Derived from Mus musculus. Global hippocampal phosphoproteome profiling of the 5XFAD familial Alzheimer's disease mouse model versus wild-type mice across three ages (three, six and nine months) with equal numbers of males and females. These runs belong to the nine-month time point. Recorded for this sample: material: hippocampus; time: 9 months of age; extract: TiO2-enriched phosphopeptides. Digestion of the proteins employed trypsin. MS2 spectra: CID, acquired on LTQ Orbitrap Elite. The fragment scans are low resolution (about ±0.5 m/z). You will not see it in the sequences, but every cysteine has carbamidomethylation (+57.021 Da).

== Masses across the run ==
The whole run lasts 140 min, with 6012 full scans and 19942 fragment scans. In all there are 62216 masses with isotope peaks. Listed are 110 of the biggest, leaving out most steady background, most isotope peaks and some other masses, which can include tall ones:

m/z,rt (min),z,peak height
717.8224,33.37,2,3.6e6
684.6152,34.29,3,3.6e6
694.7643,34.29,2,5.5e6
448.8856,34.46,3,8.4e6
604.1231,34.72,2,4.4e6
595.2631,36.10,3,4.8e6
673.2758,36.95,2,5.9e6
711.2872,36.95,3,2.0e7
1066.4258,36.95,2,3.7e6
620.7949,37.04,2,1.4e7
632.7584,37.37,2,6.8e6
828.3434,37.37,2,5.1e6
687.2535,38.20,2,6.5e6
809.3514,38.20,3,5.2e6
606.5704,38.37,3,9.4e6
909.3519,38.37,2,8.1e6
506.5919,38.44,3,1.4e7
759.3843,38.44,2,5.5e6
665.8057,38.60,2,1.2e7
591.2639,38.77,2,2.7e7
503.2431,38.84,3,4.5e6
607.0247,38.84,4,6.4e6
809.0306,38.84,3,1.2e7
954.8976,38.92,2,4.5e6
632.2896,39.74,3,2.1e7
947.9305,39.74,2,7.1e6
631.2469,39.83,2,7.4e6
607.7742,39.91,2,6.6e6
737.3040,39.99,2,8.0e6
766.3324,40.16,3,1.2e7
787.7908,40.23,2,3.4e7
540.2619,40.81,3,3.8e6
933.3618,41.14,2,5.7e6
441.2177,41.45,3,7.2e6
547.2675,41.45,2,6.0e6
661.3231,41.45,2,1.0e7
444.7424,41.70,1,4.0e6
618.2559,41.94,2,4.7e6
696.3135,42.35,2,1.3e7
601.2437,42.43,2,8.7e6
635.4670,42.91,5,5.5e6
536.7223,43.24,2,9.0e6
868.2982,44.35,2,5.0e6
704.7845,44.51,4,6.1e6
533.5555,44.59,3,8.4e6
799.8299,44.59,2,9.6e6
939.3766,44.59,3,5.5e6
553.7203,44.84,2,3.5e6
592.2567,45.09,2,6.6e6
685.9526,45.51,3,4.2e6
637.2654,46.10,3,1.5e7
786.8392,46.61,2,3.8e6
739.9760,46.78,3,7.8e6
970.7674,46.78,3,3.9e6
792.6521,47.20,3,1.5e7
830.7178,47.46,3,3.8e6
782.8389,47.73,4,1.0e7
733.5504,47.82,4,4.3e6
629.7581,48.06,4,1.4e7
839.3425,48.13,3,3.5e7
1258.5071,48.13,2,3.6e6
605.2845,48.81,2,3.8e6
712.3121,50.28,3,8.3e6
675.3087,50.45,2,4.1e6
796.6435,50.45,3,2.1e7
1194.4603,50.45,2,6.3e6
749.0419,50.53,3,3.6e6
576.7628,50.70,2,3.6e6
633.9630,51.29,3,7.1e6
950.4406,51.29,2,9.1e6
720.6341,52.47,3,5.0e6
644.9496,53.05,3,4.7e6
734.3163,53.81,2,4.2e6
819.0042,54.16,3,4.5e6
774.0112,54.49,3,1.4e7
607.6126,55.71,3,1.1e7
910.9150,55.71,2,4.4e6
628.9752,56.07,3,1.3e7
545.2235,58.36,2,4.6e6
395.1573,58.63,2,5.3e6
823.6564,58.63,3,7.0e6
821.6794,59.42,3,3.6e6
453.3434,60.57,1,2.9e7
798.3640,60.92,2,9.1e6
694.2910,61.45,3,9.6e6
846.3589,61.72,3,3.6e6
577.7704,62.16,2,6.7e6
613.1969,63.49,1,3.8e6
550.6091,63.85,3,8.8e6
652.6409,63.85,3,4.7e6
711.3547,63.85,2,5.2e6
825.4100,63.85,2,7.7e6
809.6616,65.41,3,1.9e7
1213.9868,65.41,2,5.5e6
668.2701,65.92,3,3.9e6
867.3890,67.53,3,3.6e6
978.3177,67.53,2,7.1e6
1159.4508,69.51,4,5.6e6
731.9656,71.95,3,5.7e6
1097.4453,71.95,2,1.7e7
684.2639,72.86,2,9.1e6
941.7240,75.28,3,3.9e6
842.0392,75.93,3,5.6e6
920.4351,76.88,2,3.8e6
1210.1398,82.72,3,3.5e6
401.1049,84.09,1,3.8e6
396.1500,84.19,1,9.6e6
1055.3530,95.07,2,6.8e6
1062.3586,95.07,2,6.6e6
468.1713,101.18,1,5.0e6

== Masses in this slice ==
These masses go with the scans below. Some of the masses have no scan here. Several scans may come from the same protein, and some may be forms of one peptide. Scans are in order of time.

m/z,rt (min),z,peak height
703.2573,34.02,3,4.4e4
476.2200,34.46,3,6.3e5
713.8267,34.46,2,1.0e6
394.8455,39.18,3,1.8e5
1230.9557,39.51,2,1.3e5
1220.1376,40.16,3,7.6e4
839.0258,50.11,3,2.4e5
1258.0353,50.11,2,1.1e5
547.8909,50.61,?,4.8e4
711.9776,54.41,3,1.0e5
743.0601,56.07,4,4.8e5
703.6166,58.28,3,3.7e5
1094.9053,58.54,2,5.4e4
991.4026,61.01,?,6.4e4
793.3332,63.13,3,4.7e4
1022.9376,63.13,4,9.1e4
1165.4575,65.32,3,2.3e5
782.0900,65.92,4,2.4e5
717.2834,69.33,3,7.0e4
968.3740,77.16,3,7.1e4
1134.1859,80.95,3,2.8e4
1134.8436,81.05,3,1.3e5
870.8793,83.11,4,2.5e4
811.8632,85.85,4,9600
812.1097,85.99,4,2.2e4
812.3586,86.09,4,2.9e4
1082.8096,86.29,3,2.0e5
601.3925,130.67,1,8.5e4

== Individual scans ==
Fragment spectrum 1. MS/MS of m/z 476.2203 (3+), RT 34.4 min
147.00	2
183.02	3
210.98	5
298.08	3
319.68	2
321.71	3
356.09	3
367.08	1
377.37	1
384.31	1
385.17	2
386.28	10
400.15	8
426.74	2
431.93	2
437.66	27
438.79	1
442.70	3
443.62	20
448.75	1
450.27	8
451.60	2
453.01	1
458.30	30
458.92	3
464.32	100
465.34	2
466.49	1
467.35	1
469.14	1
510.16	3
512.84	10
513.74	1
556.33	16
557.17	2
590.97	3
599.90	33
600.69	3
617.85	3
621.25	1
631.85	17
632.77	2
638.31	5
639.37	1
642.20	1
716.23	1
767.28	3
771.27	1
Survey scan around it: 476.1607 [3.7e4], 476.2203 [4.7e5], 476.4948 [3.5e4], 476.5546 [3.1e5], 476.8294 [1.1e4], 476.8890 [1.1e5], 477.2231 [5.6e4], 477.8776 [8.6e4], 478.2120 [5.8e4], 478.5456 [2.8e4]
Peak labels:
210.98  b2-H2O
298.08  b3-H2O
319.68  y5^2
321.71  b6-H2O^2
386.28  b7-H2O^2
443.62  precursor-H3PO4^3
450.27  b8-H2O^2
510.16  y4
512.84  y8^2
556.33  y9^2
599.90  y10^2
631.85  b11-H2O^2
638.31  y5
639.37  y5 isotope
767.28  y6
Rank 1: EVSSKEEQS(ph)PVK
Probability correct: 0.99
Alternatives: n/a
From: Microtubule-associated protein 1B (Map1b, P14873)

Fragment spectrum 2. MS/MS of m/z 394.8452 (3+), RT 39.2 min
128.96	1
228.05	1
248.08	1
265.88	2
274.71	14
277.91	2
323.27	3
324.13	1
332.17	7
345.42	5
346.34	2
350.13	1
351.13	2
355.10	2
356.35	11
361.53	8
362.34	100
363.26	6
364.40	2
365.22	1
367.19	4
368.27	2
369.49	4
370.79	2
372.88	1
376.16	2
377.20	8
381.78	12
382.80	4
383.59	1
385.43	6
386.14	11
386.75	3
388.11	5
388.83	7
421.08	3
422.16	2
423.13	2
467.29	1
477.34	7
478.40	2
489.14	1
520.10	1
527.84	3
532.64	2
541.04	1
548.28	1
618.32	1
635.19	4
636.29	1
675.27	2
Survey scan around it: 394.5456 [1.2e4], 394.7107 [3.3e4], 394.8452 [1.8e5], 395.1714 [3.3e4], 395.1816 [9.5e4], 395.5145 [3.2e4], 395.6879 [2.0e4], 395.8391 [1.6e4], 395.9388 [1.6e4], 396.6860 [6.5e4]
Peak labels: -
Rank 1: unassigned

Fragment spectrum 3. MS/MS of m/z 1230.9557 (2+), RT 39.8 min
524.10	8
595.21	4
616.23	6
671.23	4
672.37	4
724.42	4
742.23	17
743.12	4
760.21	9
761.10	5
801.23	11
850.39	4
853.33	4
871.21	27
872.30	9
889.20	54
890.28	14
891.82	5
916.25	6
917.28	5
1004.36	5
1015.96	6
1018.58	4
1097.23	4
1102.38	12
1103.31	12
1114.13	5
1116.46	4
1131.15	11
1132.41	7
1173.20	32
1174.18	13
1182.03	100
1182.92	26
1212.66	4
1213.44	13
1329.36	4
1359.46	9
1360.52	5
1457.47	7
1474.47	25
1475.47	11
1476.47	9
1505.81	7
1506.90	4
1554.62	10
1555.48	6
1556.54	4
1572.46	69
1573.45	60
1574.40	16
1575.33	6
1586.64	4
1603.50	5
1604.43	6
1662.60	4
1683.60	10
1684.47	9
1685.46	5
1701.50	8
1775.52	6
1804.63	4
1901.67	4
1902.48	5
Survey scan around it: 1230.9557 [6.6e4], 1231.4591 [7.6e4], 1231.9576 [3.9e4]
Peak labels:
616.23  y6
742.23  b7-H2O
743.12  b7-H2O isotope
760.21  b7
761.10  b7 isotope
801.23  y8
871.21  b8-H2O
872.30  b8-H2O isotope
889.20  b8
890.28  b8 isotope
916.25  y9
1004.36  y11-H3PO4
1015.96  y19^2
1097.23  b10-H2O
1102.38  y11
1131.15  y21^2
1182.03  precursor-H3PO4^2
1329.36  y13-NH3
1359.46  b12
1360.52  b12 isotope
1457.47  y14-H2O
1474.47  y15-H3PO4
1475.47  y14
1476.47  y14 isotope
1572.46  y15
1573.45  y15 isotope
1603.50  y16-H3PO4
1604.43  y16-H3PO4 isotope
1683.60  y16-H2O
1701.50  y16
1901.67  y18
1902.48  y18 isotope
Rank 1: AETEEAEEPEEDGEDNAS(ph)GSASK
Probability correct: 0.40
Alternatives: AETEEAEEPEEDGEDNASGS(ph)ASK, 0.25; AETEEAEEPEEDGEDNASGSAS(ph)K, 0.20
These differ only in where the modification sits.
From: Microtubule-associated protein 1B (Map1b, P14873)

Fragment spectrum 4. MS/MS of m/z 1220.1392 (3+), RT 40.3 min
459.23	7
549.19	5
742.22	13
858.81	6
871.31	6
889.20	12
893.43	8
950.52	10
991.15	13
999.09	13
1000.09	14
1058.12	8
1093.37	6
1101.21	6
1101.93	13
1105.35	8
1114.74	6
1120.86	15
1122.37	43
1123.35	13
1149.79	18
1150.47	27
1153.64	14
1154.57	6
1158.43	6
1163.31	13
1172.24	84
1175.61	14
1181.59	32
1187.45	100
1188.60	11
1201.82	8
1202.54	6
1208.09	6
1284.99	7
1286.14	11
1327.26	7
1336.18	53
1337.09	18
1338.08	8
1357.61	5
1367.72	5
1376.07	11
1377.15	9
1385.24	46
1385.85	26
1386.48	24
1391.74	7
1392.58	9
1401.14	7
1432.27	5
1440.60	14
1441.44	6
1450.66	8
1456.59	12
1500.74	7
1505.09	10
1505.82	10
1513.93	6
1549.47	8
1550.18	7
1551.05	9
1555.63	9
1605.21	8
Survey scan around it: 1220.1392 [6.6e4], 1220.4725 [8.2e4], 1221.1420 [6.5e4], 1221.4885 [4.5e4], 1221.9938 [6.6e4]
Peak labels:
549.19  y5
871.31  b8-H2O
889.20  b8
893.43  y18-H3PO4^2
950.52  y19-H3PO4^2
999.09  b28^3 or y19^2
1101.21  y22-H3PO4^2
1149.79  y22^2
1181.59  b23^2
1187.45  precursor-H3PO4^3
1284.99  b25-H3PO4^2
1336.18  y26-H3PO4^2 or y25^2
1376.07  y26-H2O^2
1385.24  y26^2
1440.60  y27-H2O^2
1500.74  y29-H3PO4^2
1505.09  y28-H2O^2
1513.93  y28^2
1549.47  y29^2
1605.21  y30-H2O^2
Rank 1: AETEEAEEPEEDGEDNASGSASKHS(ph)PTEDDESAK with an M+1 precursor
Probability correct: 0.45
Alternatives: AETEEAEEPEEDGEDNASGSAS(ph)KHSPTEDDESAK with an M+1 precursor, 0.15; AETEEAEEPEEDGEDNAS(ph)GSASKHSPTEDDESAK with an M+1 precursor, 0.10; AETEEAEEPEEDGEDNASGS(ph)ASKHSPTEDDESAK with an M+1 precursor, 0.10
These differ only in where the modification sits.
From: Microtubule-associated protein 1B (Map1b, P14873)

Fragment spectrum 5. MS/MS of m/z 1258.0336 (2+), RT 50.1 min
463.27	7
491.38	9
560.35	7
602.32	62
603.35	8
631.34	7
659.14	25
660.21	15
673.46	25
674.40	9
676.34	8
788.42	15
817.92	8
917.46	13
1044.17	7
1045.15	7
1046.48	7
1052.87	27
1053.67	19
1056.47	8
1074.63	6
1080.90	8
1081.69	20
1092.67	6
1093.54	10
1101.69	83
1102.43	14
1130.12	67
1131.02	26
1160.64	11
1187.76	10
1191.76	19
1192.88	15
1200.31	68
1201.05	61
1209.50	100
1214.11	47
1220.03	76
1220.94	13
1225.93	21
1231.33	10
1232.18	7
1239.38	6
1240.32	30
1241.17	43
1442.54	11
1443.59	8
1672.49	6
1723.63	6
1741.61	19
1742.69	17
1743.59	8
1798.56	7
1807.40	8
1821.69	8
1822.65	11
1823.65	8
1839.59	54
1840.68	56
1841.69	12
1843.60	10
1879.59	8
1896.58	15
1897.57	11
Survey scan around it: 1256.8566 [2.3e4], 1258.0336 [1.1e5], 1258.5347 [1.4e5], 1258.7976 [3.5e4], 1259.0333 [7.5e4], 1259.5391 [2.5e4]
Peak labels:
491.38  b5-NH3
602.32  y6
603.35  y6 isotope
659.14  b7-NH3
673.46  y7
674.40  y7 isotope
676.34  b7
788.42  y8
917.46  y9
1044.17  y20-H2O^2
1046.48  y10
1052.87  y20^2 or y21-H3PO4^2
1056.47  b11-NH3
1080.90  y22-H3PO4^2
1092.67  y21-H2O^2
1101.69  y21^2
1130.12  y22^2
1160.64  y11
1209.50  precursor-H3PO4^2
1240.32  b12
1442.54  y13
1443.59  y13 isotope
1741.61  y17-H3PO4
1821.69  y17-H2O
1822.65  y17-NH3
1823.65  y17-NH3 isotope
1839.59  y17
1840.68  y17 isotope
1896.58  b18-NH3
1897.57  b18-NH3 isotope
Rank 1: QQGPPPAPANDS(ph)DNEEDAPASSLK
Probability correct: 0.99
Alternatives: n/a
From: Protein TANC1 (Tanc1, Q0VGY8)

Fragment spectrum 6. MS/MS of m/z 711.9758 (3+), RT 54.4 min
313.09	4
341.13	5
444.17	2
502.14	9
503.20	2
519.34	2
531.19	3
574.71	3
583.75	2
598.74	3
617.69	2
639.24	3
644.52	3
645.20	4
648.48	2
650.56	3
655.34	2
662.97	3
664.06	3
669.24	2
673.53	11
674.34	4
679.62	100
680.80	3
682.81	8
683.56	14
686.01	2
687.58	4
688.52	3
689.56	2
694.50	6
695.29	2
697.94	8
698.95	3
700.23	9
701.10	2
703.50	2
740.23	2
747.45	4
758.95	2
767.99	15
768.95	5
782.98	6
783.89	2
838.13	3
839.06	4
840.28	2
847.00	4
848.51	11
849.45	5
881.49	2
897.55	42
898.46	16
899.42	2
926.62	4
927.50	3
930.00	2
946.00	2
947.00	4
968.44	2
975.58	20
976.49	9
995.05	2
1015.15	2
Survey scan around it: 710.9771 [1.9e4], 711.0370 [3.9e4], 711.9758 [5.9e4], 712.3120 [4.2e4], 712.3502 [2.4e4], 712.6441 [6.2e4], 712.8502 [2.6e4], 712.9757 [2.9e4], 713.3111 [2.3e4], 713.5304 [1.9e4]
Peak labels:
341.13  b4
502.14  y4
503.20  y4 isotope
679.62  precursor-H3PO4^3
747.45  y12^2
767.99  b15-H3PO4^2
782.98  y13^2
847.00  y14^2
848.51  y15-H3PO4^2
897.55  y15^2
930.00  b17^2
947.00  y16^2
968.44  b10
975.58  y17^2
Rank 1: SPGVTQAVVEEHCAS(ph)PEEK
Probability correct: 0.99
Alternatives: n/a
From: Microtubule-associated protein 1B (Map1b, P14873)

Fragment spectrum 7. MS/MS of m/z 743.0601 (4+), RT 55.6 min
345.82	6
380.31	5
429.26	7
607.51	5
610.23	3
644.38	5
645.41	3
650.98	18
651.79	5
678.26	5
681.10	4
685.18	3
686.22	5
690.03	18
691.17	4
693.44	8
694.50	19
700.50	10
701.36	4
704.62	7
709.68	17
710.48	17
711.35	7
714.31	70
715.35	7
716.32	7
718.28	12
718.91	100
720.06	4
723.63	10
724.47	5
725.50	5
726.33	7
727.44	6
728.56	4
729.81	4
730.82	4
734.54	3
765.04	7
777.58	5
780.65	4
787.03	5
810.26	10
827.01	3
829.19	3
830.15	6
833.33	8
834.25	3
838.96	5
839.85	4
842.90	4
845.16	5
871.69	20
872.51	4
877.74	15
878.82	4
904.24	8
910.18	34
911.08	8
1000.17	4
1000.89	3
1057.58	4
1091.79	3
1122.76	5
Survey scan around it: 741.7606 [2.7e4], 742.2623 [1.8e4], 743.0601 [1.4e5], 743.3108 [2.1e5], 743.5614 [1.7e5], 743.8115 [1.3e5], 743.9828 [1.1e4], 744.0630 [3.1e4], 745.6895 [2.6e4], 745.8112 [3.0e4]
Peak labels:
650.98  y11^2
700.50  y12^2
710.48  y19-H2O^3
718.91  precursor-H3PO4^4
726.33  b6
765.04  y13^2
810.26  y22-H2O^3
877.74  y24-H3PO4^3
910.18  y24^3
Rank 1: LQDS(ph)SDPDTGSEEEVSSRLS(ph)PPHSPR
Probability correct: 0.45
Alternatives: LQDSS(ph)DPDTGSEEEVSSRLS(ph)PPHSPR, 0.35; LQDS(ph)SDPDTGSEEEVSS(ph)RLSPPHSPR, 0.05
These differ only in where the modification sits.
From: Rho guanine nucleotide exchange factor 2 (Arhgef2, Q60875)

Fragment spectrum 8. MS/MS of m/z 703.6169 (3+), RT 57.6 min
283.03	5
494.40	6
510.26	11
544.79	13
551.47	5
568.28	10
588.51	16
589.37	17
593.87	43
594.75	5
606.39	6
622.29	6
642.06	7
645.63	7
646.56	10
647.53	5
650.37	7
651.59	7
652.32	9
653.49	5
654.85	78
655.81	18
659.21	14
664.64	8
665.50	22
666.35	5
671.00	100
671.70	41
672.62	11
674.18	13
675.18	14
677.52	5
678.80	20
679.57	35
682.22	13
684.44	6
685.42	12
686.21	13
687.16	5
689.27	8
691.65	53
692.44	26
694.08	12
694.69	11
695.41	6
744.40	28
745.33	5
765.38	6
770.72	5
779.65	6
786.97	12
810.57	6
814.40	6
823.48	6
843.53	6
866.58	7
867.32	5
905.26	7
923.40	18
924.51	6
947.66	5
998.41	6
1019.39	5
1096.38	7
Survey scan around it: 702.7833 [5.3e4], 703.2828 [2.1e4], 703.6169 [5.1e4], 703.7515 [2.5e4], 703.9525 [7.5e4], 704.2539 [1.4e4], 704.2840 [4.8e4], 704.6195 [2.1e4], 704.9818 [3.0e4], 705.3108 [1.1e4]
Peak labels:
510.26  y9^2
544.79  y10-H3PO4^2
593.87  y10^2 or b12-H3PO4^2
622.29  b6
650.37  y11^2
671.00  precursor-H3PO4^3
686.21  b13^2
695.41  y13-H3PO4^2
744.40  y13^2
823.48  y15^2
923.40  b9
1019.39  y9
Rank 1: DYNASASTIS(ph)PPSSMEEDK
Probability correct: 0.90
Alternatives: n/a
From: Microtubule-associated protein 1B (Map1b, P14873)

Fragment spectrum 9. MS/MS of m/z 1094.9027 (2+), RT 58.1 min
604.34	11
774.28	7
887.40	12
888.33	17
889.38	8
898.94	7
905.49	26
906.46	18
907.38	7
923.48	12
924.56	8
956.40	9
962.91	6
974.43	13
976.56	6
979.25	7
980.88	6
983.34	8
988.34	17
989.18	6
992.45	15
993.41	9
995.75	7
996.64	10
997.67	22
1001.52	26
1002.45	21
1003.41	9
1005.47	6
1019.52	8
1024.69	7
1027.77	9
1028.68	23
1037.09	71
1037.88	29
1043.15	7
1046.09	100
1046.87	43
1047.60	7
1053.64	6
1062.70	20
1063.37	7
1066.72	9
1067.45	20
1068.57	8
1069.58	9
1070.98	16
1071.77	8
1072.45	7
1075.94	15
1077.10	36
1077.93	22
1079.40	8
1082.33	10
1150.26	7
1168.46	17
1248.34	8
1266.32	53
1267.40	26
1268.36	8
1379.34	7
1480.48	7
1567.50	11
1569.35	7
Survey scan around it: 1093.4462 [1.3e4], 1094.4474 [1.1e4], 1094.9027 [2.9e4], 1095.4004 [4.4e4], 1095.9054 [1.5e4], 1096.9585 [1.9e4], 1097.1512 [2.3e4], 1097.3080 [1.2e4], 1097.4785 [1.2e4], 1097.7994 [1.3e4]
Peak labels:
604.34  b6-H2O
887.40  y7-H2O
888.33  y7-NH3
889.38  y7-NH3 isotope
898.94  y16^2
905.49  y7 or b9-H2O
923.48  b9
924.56  b9 isotope
992.45  b10-H3PO4
993.41  b10-H3PO4 isotope
1001.52  y9-H3PO4
1046.09  precursor-H3PO4^2
1072.45  b10-H2O
1168.46  y10-H3PO4
1248.34  y10-H2O
1266.32  y10
1267.40  y10 isotope
1480.48  y12
1567.50  y13
Rank 1: DYNASASTIS(ph)PPSS(ph)MEEDK
Probability correct: 0.50
Alternatives: DYNASASTIS(ph)PPS(ph)SMEEDK, 0.35; DYNASASTISPPS(ph)S(ph)MEEDK, 0.10
These differ only in where the modification sits.
From: Microtubule-associated protein 1B (Map1b, P14873)

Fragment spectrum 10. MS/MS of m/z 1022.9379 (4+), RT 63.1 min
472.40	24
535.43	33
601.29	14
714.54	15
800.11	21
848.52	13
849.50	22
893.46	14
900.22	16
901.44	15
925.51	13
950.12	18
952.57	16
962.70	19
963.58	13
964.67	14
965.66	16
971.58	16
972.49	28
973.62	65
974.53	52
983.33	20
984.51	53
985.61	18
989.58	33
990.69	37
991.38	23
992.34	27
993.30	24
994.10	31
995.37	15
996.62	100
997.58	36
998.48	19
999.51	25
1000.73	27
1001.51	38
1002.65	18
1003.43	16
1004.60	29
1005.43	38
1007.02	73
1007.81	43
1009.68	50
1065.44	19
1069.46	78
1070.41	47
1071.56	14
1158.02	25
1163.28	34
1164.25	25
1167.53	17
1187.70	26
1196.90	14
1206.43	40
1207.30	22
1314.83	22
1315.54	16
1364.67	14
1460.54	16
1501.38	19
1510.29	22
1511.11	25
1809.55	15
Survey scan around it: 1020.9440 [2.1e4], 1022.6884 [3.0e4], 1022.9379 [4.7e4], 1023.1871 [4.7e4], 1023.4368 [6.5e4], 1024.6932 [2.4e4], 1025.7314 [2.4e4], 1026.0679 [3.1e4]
Peak labels:
472.40  y4
535.43  y9^2
601.29  y5
714.54  y6 or y12^2
800.11  b16-H3PO4^2
950.12  b18^2
972.49  y8
991.38  b19-H2O^2
1000.73  b19^2
1001.51  b10-NH3
1002.65  b10-NH3 isotope
1065.44  b20^2
1069.46  y9
1070.41  y9 isotope
1158.02  b22^2
1167.53  b11-H2O
1187.70  y21-H2O^2
1196.90  y21^2
1501.38  b28-H2O^2
1510.29  b28^2
Rank 1: ETEVSKGSAES(ph)PDEGITTTEGEGECEQTPEELEPVEK with an M+1 precursor
Probability correct: 0.40
Alternatives: ETEVS(ph)KGSAESPDEGITTTEGEGECEQTPEELEPVEK with an M+1 precursor, 0.15; ETEVSKGS(ph)AESPDEGITTTEGEGECEQTPEELEPVEK with an M+1 precursor, 0.15; ET(ph)EVSKGSAESPDEGITTTEGEGECEQTPEELEPVEK with an M+1 precursor, 0.05
These differ only in where the modification sits.
From: Microtubule-associated protein 1B (Map1b, P14873), if the peptide is right

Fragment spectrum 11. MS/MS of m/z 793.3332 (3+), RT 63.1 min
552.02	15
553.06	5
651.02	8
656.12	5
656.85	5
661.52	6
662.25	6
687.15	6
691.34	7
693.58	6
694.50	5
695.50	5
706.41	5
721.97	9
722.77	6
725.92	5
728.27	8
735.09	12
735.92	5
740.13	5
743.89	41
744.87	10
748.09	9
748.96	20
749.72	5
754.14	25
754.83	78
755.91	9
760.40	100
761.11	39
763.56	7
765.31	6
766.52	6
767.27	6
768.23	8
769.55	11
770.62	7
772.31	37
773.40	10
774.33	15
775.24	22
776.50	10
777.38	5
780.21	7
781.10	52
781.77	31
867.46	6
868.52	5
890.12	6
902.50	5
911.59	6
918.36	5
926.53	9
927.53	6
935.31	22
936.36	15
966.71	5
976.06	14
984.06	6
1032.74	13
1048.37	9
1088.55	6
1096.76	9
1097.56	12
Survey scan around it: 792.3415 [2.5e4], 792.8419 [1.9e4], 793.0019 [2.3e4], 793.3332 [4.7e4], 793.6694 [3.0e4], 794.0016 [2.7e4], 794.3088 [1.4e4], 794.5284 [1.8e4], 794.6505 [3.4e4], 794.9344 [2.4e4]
Peak labels: -
Rank 1: unknown

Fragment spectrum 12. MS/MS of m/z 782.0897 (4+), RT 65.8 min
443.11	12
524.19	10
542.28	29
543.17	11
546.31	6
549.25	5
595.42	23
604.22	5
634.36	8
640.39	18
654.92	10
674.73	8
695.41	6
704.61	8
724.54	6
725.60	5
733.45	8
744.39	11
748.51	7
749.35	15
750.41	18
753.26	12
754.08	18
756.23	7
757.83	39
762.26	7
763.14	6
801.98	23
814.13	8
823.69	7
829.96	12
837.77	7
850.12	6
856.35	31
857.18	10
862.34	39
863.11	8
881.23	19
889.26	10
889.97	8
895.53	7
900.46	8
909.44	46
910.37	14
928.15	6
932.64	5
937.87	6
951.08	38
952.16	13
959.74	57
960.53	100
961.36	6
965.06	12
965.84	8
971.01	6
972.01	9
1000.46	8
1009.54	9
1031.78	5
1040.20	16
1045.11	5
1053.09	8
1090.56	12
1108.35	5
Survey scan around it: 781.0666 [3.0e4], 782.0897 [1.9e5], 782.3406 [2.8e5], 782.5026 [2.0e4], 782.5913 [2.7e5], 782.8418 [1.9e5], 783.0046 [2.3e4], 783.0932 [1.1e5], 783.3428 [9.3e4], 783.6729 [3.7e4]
Peak labels:
443.11  b4
524.19  y8^2 or b5-H2O
542.28  b5
543.17  b5 isotope
640.39  y17^3
724.54  y12-H3PO4^2
756.23  y6
757.83  precursor-H3PO4^4
801.98  y13^2
862.34  y23^3
881.23  y15^2
909.44  y16^2 or b19-H3PO4^2
959.74  y17^2
1009.54  y18^2
1040.20  b20^2
1053.09  y19^2
1090.56  b10-H2O
Rank 1: TLEVVS(ph)PSQSVTGSAGHTPYYQS(ph)PTDEK
Probability correct: 0.60
Alternatives: TLEVVSPS(ph)QSVTGSAGHTPYYQS(ph)PTDEK, 0.10; TLEVVS(ph)PSQSVTGSAGHTPYYQSPT(ph)DEK, 0.10; TLEVVS(ph)PSQSVTGSAGHTPYY(ph)QSPTDEK, 0.05
These differ only in where the modification sits.
From: Microtubule-associated protein 1B (Map1b, P14873)

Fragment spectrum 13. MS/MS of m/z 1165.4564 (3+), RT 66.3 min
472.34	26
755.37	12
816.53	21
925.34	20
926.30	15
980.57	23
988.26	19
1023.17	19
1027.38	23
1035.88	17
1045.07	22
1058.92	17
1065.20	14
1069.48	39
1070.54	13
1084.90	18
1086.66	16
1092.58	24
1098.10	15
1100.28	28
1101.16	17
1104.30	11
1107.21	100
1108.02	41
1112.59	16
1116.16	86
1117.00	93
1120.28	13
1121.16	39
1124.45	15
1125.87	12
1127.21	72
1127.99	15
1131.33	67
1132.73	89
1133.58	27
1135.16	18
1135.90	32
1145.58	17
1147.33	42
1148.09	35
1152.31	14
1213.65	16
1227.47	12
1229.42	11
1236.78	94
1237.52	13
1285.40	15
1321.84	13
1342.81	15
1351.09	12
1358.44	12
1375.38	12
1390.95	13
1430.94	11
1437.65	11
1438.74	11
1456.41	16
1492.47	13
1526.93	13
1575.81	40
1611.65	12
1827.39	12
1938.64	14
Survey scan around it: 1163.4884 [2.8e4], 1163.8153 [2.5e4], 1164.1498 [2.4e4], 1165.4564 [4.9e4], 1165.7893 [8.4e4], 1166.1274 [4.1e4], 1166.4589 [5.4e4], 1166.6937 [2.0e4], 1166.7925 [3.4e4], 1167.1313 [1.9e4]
Peak labels:
472.34  y4
755.37  b8-H3PO4
925.34  b10-H3PO4
926.30  b10-H3PO4 isotope
1023.17  b10
1035.88  y18-H3PO4^2
1058.92  b20^2
1069.48  y9
1070.54  y9 isotope
1084.90  y18^2
1086.66  y19-H3PO4^2
1124.45  b11
1132.73  precursor-H3PO4^3
1135.90  y19^2
1213.65  b22^2
1227.47  y21-H2O^2
1236.78  y21^2
1321.84  y23^2
1390.95  b25^2
1437.65  b14-H2O
1438.74  b14-H2O isotope
1492.47  y26^2
1526.93  y27-H3PO4^2
1575.81  y27^2
Rank 1: GSAES(ph)PDEGITTTEGEGECEQT(ph)PEELEPVEK
Probability correct: 0.70
Alternatives: GS(ph)AESPDEGITTTEGEGECEQT(ph)PEELEPVEK, 0.15
These differ only in where the modification sits.
From: Microtubule-associated protein 1B (Map1b, P14873)

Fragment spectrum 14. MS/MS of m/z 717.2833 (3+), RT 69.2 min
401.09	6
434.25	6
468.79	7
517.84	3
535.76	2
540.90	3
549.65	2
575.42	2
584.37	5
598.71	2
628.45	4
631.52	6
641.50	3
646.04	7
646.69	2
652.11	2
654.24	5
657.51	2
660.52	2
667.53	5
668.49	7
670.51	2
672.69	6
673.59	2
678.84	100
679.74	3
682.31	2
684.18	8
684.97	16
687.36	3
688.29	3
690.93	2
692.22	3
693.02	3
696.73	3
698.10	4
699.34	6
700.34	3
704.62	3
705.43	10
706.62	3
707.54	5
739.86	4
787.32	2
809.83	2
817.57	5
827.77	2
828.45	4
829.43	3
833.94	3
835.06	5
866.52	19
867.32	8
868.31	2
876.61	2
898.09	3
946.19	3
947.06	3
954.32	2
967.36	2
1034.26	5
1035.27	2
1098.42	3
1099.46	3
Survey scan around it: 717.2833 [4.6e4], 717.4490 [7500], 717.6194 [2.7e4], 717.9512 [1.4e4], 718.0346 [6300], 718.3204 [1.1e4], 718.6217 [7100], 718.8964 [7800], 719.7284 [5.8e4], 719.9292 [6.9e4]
Peak labels:
401.09  b3-H2O
654.24  b5-H2O
684.97  precursor-H3PO4^3
866.52  y14^2
1034.26  y8
1035.27  y8 isotope
Rank 1: EECPRPM(ox)SIS(ph)PPDFS(ph)PK
Probability correct: 0.85
Alternatives: EECPRPM(ox)S(ph)ISPPDFS(ph)PK, 0.10
These differ only in where the modification sits.
From: Microtubule-associated protein 1B (Map1b, P14873)

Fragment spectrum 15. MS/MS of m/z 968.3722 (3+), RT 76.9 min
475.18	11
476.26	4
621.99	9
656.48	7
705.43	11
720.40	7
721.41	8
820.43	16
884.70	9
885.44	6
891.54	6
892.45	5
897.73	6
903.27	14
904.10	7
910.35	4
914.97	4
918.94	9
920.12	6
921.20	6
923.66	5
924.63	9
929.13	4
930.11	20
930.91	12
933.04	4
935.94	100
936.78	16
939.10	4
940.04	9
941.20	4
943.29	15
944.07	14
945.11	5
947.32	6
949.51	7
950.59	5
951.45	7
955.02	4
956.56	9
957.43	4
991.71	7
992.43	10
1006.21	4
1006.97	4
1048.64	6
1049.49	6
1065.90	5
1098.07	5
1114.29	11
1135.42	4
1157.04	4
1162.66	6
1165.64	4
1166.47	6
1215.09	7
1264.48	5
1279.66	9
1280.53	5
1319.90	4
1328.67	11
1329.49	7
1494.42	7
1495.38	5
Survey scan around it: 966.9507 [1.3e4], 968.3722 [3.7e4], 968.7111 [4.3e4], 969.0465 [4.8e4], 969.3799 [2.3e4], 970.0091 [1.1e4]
Peak labels:
475.18  y4
476.26  y4 isotope
621.99  y10^2
656.48  y11-H3PO4^2
705.43  y11^2
721.41  y6
820.43  y13^2
884.70  y14^2
935.94  precursor-H3PO4^3
949.51  y15^2
1114.29  y18^2
1135.42  b10
1215.09  b20^2
1264.48  b11
1279.66  y21^2 or b22-H3PO4^2
1328.67  b22^2
1494.42  b13
1495.38  b13 isotope
Rank 1: DVMSDETNNEETES(ph)PS(ph)QEFVNITK
Probability correct: 0.75
Alternatives: DVMSDETNNEET(ph)ES(ph)PSQEFVNITK, 0.10
These differ only in where the modification sits.
From: Microtubule-associated protein 1B (Map1b, P14873)

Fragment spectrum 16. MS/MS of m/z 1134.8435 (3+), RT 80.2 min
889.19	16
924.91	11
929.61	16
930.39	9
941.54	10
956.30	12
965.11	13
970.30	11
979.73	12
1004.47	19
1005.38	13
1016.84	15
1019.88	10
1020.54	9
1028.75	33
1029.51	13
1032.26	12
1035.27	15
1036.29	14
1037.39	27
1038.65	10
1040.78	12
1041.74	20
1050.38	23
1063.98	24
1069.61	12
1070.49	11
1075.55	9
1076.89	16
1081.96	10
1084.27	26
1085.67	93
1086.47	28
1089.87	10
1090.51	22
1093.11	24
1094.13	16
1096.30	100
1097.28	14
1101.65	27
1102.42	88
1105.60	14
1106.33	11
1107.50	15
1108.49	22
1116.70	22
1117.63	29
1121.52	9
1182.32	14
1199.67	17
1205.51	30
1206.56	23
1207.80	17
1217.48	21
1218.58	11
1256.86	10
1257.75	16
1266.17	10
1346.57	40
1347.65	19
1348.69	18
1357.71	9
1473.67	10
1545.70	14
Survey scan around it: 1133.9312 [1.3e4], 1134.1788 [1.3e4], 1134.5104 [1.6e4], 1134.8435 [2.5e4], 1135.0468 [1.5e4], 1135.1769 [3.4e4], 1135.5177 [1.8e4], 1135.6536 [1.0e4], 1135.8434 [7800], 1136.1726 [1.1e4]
Peak labels:
929.61  y17^2
965.11  b19^2
1004.47  b9 or y9-NH3
1028.75  y19^2
1093.11  y20^2
1107.50  y11-H3PO4
1108.49  y10
1199.67  y23^2
1205.51  y11
1206.56  y11 isotope
1217.48  b12
1218.58  b12 isotope
1346.57  b13
1347.65  b13 isotope
1473.67  y13
Rank 1: RDTSSNDIN(deam)GGVEPTPSTVS(ph)TPSPS(ph)ADLLGLR with an M+1 precursor
Probability correct: 0.70
Alternatives: RDTSSN(deam)DINGGVEPTPSTVS(ph)TPSPS(ph)ADLLGLR with an M+1 precursor, 0.05
From: AP-2 complex subunit alpha-1 (Ap2a1, P17426), if the peptide is right

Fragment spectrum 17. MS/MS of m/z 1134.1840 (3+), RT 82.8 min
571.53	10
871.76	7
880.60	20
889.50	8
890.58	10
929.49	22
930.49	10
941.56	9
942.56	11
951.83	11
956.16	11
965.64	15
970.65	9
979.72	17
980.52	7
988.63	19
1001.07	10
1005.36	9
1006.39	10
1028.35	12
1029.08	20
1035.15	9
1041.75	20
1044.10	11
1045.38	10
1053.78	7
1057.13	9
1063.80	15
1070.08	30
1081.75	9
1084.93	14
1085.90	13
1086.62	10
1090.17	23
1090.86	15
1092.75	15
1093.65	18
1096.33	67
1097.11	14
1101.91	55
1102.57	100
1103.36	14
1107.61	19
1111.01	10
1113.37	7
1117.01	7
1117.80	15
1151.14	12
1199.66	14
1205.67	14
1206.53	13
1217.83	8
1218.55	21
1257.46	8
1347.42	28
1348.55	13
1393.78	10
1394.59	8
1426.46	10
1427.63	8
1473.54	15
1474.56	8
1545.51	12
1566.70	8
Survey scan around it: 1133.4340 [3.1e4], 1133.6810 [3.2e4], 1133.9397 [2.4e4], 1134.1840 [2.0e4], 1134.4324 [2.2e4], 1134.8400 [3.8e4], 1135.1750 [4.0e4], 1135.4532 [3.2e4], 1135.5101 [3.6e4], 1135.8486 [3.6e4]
Peak labels:
571.53  y5
889.50  b8
929.49  y17^2
941.56  y9
979.72  y19-H3PO4^2 or y18^2
1044.10  y20-H3PO4^2
1101.91  precursor-H3PO4^3
1107.61  y11-H3PO4
1199.66  y23^2 or b12-NH3
1205.67  y11
1206.53  y11 isotope
1473.54  y13
1474.56  y13 isotope
Rank 1: RDTSSNDINGGVEPTPSTVST(ph)PS(ph)PSADLLGLR
Probability correct: 0.35
Alternatives: RDTSSNDINGGVEPTPSTVS(ph)TPS(ph)PSADLLGLR, 0.15; RDTSSNDINGGVEPTPS(ph)TVSTPS(ph)PSADLLGLR, 0.10; RDTSSNDINGGVEPTPST(ph)VSTPS(ph)PSADLLGLR, 0.05
These differ only in where the modification sits.
From: AP-2 complex subunit alpha-1 (Ap2a1, P17426), if the peptide is right

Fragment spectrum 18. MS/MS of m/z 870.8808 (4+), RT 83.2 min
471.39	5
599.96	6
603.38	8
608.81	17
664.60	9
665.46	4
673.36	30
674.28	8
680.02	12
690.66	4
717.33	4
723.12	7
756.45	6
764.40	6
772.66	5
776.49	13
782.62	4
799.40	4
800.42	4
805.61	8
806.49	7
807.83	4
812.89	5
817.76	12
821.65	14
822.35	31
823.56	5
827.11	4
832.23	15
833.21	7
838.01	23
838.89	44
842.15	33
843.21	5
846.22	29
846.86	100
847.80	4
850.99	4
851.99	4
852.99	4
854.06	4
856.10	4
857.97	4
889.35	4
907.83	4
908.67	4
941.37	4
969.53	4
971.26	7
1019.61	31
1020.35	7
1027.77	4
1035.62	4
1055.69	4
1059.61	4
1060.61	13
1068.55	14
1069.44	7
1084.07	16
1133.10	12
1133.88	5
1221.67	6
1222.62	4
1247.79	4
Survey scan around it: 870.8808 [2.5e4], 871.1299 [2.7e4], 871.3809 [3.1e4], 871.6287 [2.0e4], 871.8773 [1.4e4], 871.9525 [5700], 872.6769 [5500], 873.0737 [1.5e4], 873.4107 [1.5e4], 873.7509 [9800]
Peak labels:
608.81  b12^2
673.36  b13^2
776.49  b7
846.86  precursor-H3PO4^4
889.35  b8
969.53  y17^2
1019.61  y19-H3PO4^2 or y18^2
1060.61  b10
1068.55  y19^2
1084.07  y20-H3PO4^2
1133.10  y20^2
1221.67  b23-H3PO4^2
1247.79  y24-H3PO4^2
Rank 1: RDTSSNDINGGVEPTPSTVS(ph)T(ph)PS(ph)PSADLLGLR
Probability correct: 0.15
Alternatives: RDTSSNDINGGVEPTPS(ph)TVST(ph)PS(ph)PSADLLGLR, 0.15; RDTSSNDINGGVEPTPST(ph)VST(ph)PS(ph)PSADLLGLR, 0.10; RDTSSNDINGGVEPT(ph)PSTVST(ph)PS(ph)PSADLLGLR, 0.10
These differ only in where the modification sits.
From: AP-2 complex subunit alpha-1 (Ap2a1, P17426), if the peptide is right

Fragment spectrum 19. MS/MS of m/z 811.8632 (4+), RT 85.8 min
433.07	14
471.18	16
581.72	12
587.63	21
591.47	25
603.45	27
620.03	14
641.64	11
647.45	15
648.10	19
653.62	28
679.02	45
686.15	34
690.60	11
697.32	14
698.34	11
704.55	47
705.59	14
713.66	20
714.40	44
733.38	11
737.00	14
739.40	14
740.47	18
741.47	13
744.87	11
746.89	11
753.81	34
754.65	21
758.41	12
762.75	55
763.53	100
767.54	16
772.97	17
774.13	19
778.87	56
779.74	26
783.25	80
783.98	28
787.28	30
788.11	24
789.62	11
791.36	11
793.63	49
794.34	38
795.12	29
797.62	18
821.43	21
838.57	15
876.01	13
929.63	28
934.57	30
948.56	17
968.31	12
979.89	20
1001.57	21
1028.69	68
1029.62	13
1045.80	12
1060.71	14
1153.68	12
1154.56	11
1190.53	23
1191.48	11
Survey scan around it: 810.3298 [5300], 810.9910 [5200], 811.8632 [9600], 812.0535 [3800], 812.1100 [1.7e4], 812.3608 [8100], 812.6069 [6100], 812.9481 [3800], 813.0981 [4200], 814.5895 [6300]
Peak labels:
620.03  b6
686.15  y6
733.38  b7
739.40  y7-H2O
740.47  y7-NH3
783.25  b15^2
787.28  precursor-H3PO4^4
797.62  y15^2
979.89  y18^2 or y19-H3PO4^2
1028.69  y19^2
Rank 1: DTSSNDINGGVEPT(ph)PSTVSTPS(ph)PSADLLGLR
Probability correct: 0.25
Alternatives: DTSSNDINGGVEPTPS(ph)TVSTPS(ph)PSADLLGLR, 0.25; DTSSNDINGGVEPTPST(ph)VSTPS(ph)PSADLLGLR, 0.10
These differ only in where the modification sits.
From: AP-2 complex subunit alpha-1 (Ap2a1, P17426), if the peptide is right

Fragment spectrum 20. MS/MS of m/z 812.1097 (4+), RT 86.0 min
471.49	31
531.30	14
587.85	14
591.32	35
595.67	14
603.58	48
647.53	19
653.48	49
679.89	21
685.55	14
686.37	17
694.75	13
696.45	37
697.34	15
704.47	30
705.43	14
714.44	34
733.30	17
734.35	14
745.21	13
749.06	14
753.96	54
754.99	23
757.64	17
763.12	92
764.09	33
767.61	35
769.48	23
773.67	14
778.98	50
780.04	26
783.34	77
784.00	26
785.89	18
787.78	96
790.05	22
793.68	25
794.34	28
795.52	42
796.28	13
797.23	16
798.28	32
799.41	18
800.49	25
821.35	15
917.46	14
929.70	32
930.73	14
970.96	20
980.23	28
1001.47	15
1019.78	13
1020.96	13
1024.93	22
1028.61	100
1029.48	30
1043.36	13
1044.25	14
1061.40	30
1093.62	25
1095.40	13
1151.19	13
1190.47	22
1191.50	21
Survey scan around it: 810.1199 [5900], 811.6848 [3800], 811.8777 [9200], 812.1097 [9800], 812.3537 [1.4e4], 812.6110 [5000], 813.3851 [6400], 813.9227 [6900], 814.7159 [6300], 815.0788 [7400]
Peak labels:
471.49  y9^2
603.58  y11^2
686.37  y6
733.30  b7
757.64  y7
787.78  precursor-H3PO4^4
929.70  y17^2
980.23  y18^2
1028.61  y19^2
1043.36  b11-H2O
1061.40  b11
1190.47  b12
1191.50  b12 isotope
Rank 1: DTSSNDIN(deam)GGVEPTPS(ph)TVSTPS(ph)PSADLLGLR
Probability correct: 0.55
Alternatives: DTSSN(deam)DINGGVEPTPS(ph)TVSTPS(ph)PSADLLGLR, 0.10
From: AP-2 complex subunit alpha-1 (Ap2a1, P17426), if the peptide is right

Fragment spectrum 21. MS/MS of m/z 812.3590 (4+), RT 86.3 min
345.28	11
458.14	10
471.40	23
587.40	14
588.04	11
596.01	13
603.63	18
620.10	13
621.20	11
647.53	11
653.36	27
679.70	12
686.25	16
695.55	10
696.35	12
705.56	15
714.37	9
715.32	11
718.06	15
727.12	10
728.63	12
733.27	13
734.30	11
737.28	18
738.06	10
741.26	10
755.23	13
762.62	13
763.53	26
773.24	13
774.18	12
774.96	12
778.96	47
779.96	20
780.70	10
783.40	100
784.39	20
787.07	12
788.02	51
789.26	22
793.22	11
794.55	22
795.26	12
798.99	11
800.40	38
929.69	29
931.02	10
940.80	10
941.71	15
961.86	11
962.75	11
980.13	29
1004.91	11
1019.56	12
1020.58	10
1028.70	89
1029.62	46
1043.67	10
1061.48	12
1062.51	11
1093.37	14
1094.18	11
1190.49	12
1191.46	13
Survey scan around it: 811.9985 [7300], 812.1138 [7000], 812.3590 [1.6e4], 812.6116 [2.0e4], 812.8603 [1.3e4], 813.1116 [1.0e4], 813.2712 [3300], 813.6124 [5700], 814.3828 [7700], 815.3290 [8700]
Peak labels:
345.28  y3
458.14  y4
471.40  y9^2
620.10  b6
686.25  y6
715.32  b7-H2O
733.27  b7
787.07  b16^2 or y14^2
788.02  precursor-H3PO4^4
929.69  y17^2
941.71  y9
980.13  y18^2
1028.70  y19^2
1061.48  b11
1062.51  b11 isotope
1190.49  b12
Rank 1: DTSSNDIN(deam)GGVEPTPSTVST(ph)PS(ph)PSADLLGLR with an M+1 precursor
Probability correct: 0.85
Alternatives: n/a
From: AP-2 complex subunit alpha-1 (Ap2a1, P17426)

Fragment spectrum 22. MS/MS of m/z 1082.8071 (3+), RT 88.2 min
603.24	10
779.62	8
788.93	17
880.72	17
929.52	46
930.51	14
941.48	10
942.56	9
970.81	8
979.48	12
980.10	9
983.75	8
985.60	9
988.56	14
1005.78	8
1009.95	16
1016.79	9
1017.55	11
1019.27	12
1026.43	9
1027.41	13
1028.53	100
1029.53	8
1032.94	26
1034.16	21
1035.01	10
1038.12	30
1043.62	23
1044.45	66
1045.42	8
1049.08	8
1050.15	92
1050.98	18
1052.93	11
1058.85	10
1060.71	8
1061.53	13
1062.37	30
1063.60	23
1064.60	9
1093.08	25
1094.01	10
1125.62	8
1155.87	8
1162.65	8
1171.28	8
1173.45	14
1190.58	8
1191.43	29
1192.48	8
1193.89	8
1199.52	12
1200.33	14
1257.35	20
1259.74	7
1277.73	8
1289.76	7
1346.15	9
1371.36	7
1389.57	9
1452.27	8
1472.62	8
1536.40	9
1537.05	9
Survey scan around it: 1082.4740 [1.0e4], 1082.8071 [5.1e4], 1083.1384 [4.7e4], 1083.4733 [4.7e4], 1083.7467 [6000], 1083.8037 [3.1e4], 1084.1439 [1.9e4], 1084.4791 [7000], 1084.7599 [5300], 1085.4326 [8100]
Peak labels:
603.24  b6-NH3
880.72  y17-H3PO4^2 or y16^2
929.52  y17^2
941.48  y9
980.10  y18^2
1028.53  y10
1029.53  y10 isotope
1044.45  b11-NH3 or y20-H3PO4^2
1050.15  precursor-H3PO4^3
1061.53  b11
1093.08  y20^2
1125.62  y11
1171.28  y22^2
1173.45  b12-NH3
1190.58  b12
1199.52  y23^2
1257.35  y24^2
1371.36  y26^2
1536.40  b30^2
Rank 1: DTSSNDIN(deam)GGVEPTPSTVS(ph)T(ph)PSPSADLLGLR with an M+1 precursor
Probability correct: 0.65
Alternatives: DTSSN(deam)DINGGVEPTPSTVS(ph)T(ph)PSPSADLLGLR with an M+1 precursor, 0.10
From: AP-2 complex subunit alpha-1 (Ap2a1, P17426), if the peptide is right

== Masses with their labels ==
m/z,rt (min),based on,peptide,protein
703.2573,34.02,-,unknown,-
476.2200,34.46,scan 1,EVSSKEEQS(ph)PVK,Map1b
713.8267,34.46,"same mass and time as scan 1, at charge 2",EVSSKEEQS(ph)PVK,Map1b
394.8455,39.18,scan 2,unknown,-
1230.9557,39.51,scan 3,AETEEAEEPEEDGEDNAS(ph)GSASK (site uncertain),Map1b
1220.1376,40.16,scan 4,AETEEAEEPEEDGEDNASGSASKHS(ph)PTEDDESAK with an M+1 precursor (site uncertain),Map1b
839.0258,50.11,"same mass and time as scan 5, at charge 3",QQGPPPAPANDS(ph)DNEEDAPASSLK,Tanc1
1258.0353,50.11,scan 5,QQGPPPAPANDS(ph)DNEEDAPASSLK,Tanc1
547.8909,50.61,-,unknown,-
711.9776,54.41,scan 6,SPGVTQAVVEEHCAS(ph)PEEK,Map1b
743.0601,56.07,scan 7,LQDS(ph)SDPDTGSEEEVSSRLS(ph)PPHSPR (site uncertain),Arhgef2
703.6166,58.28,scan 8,DYNASASTIS(ph)PPSSMEEDK,Map1b
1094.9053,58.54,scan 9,DYNASASTIS(ph)PPSS(ph)MEEDK (site uncertain),Map1b
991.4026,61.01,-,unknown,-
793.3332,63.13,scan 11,unknown,-
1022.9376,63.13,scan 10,ETEVSKGSAES(ph)PDEGITTTEGEGECEQTPEELEPVEK with an M+1 precursor (only a guess),"Map1b, if the peptide is right"
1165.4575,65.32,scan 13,GSAES(ph)PDEGITTTEGEGECEQT(ph)PEELEPVEK (site uncertain),Map1b
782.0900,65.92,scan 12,TLEVVS(ph)PSQSVTGSAGHTPYYQS(ph)PTDEK (site uncertain),Map1b
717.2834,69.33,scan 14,EECPRPM(ox)SIS(ph)PPDFS(ph)PK (site uncertain),Map1b
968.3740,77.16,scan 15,DVMSDETNNEETES(ph)PS(ph)QEFVNITK (site uncertain),Map1b
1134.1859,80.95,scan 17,RDTSSNDINGGVEPTPSTVST(ph)PS(ph)PSADLLGLR (only a guess),"Ap2a1, if the peptide is right"
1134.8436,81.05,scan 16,RDTSSNDIN(deam)GGVEPTPSTVS(ph)TPSPS(ph)ADLLGLR with an M+1 precursor (uncertain),"Ap2a1, if the peptide is right"
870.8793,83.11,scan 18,RDTSSNDINGGVEPTPSTVS(ph)T(ph)PS(ph)PSADLLGLR (only a guess),"Ap2a1, if the peptide is right"
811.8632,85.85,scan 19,DTSSNDINGGVEPT(ph)PSTVSTPS(ph)PSADLLGLR (only a guess),"Ap2a1, if the peptide is right"
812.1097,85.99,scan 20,DTSSNDIN(deam)GGVEPTPS(ph)TVSTPS(ph)PSADLLGLR (uncertain),"Ap2a1, if the peptide is right"
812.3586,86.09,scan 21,DTSSNDIN(deam)GGVEPTPSTVST(ph)PS(ph)PSADLLGLR with an M+1 precursor,Ap2a1
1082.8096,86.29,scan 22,DTSSNDIN(deam)GGVEPTPSTVS(ph)T(ph)PSPSADLLGLR with an M+1 precursor (uncertain),"Ap2a1, if the peptide is right"
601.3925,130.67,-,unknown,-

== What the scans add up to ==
- Scans 1, 3, 4, 6, 8, 9, 12, 13, 14 and 15: 9 peptides of Microtubule-associated protein 1B (Map1b, P14873). These scans cover residues 606-617, 884-914, 943-976, 1138-1161, 1195-1213, 1293-1339 and 1607-1623 of its 2464 residues. Scan 10 may belong here too.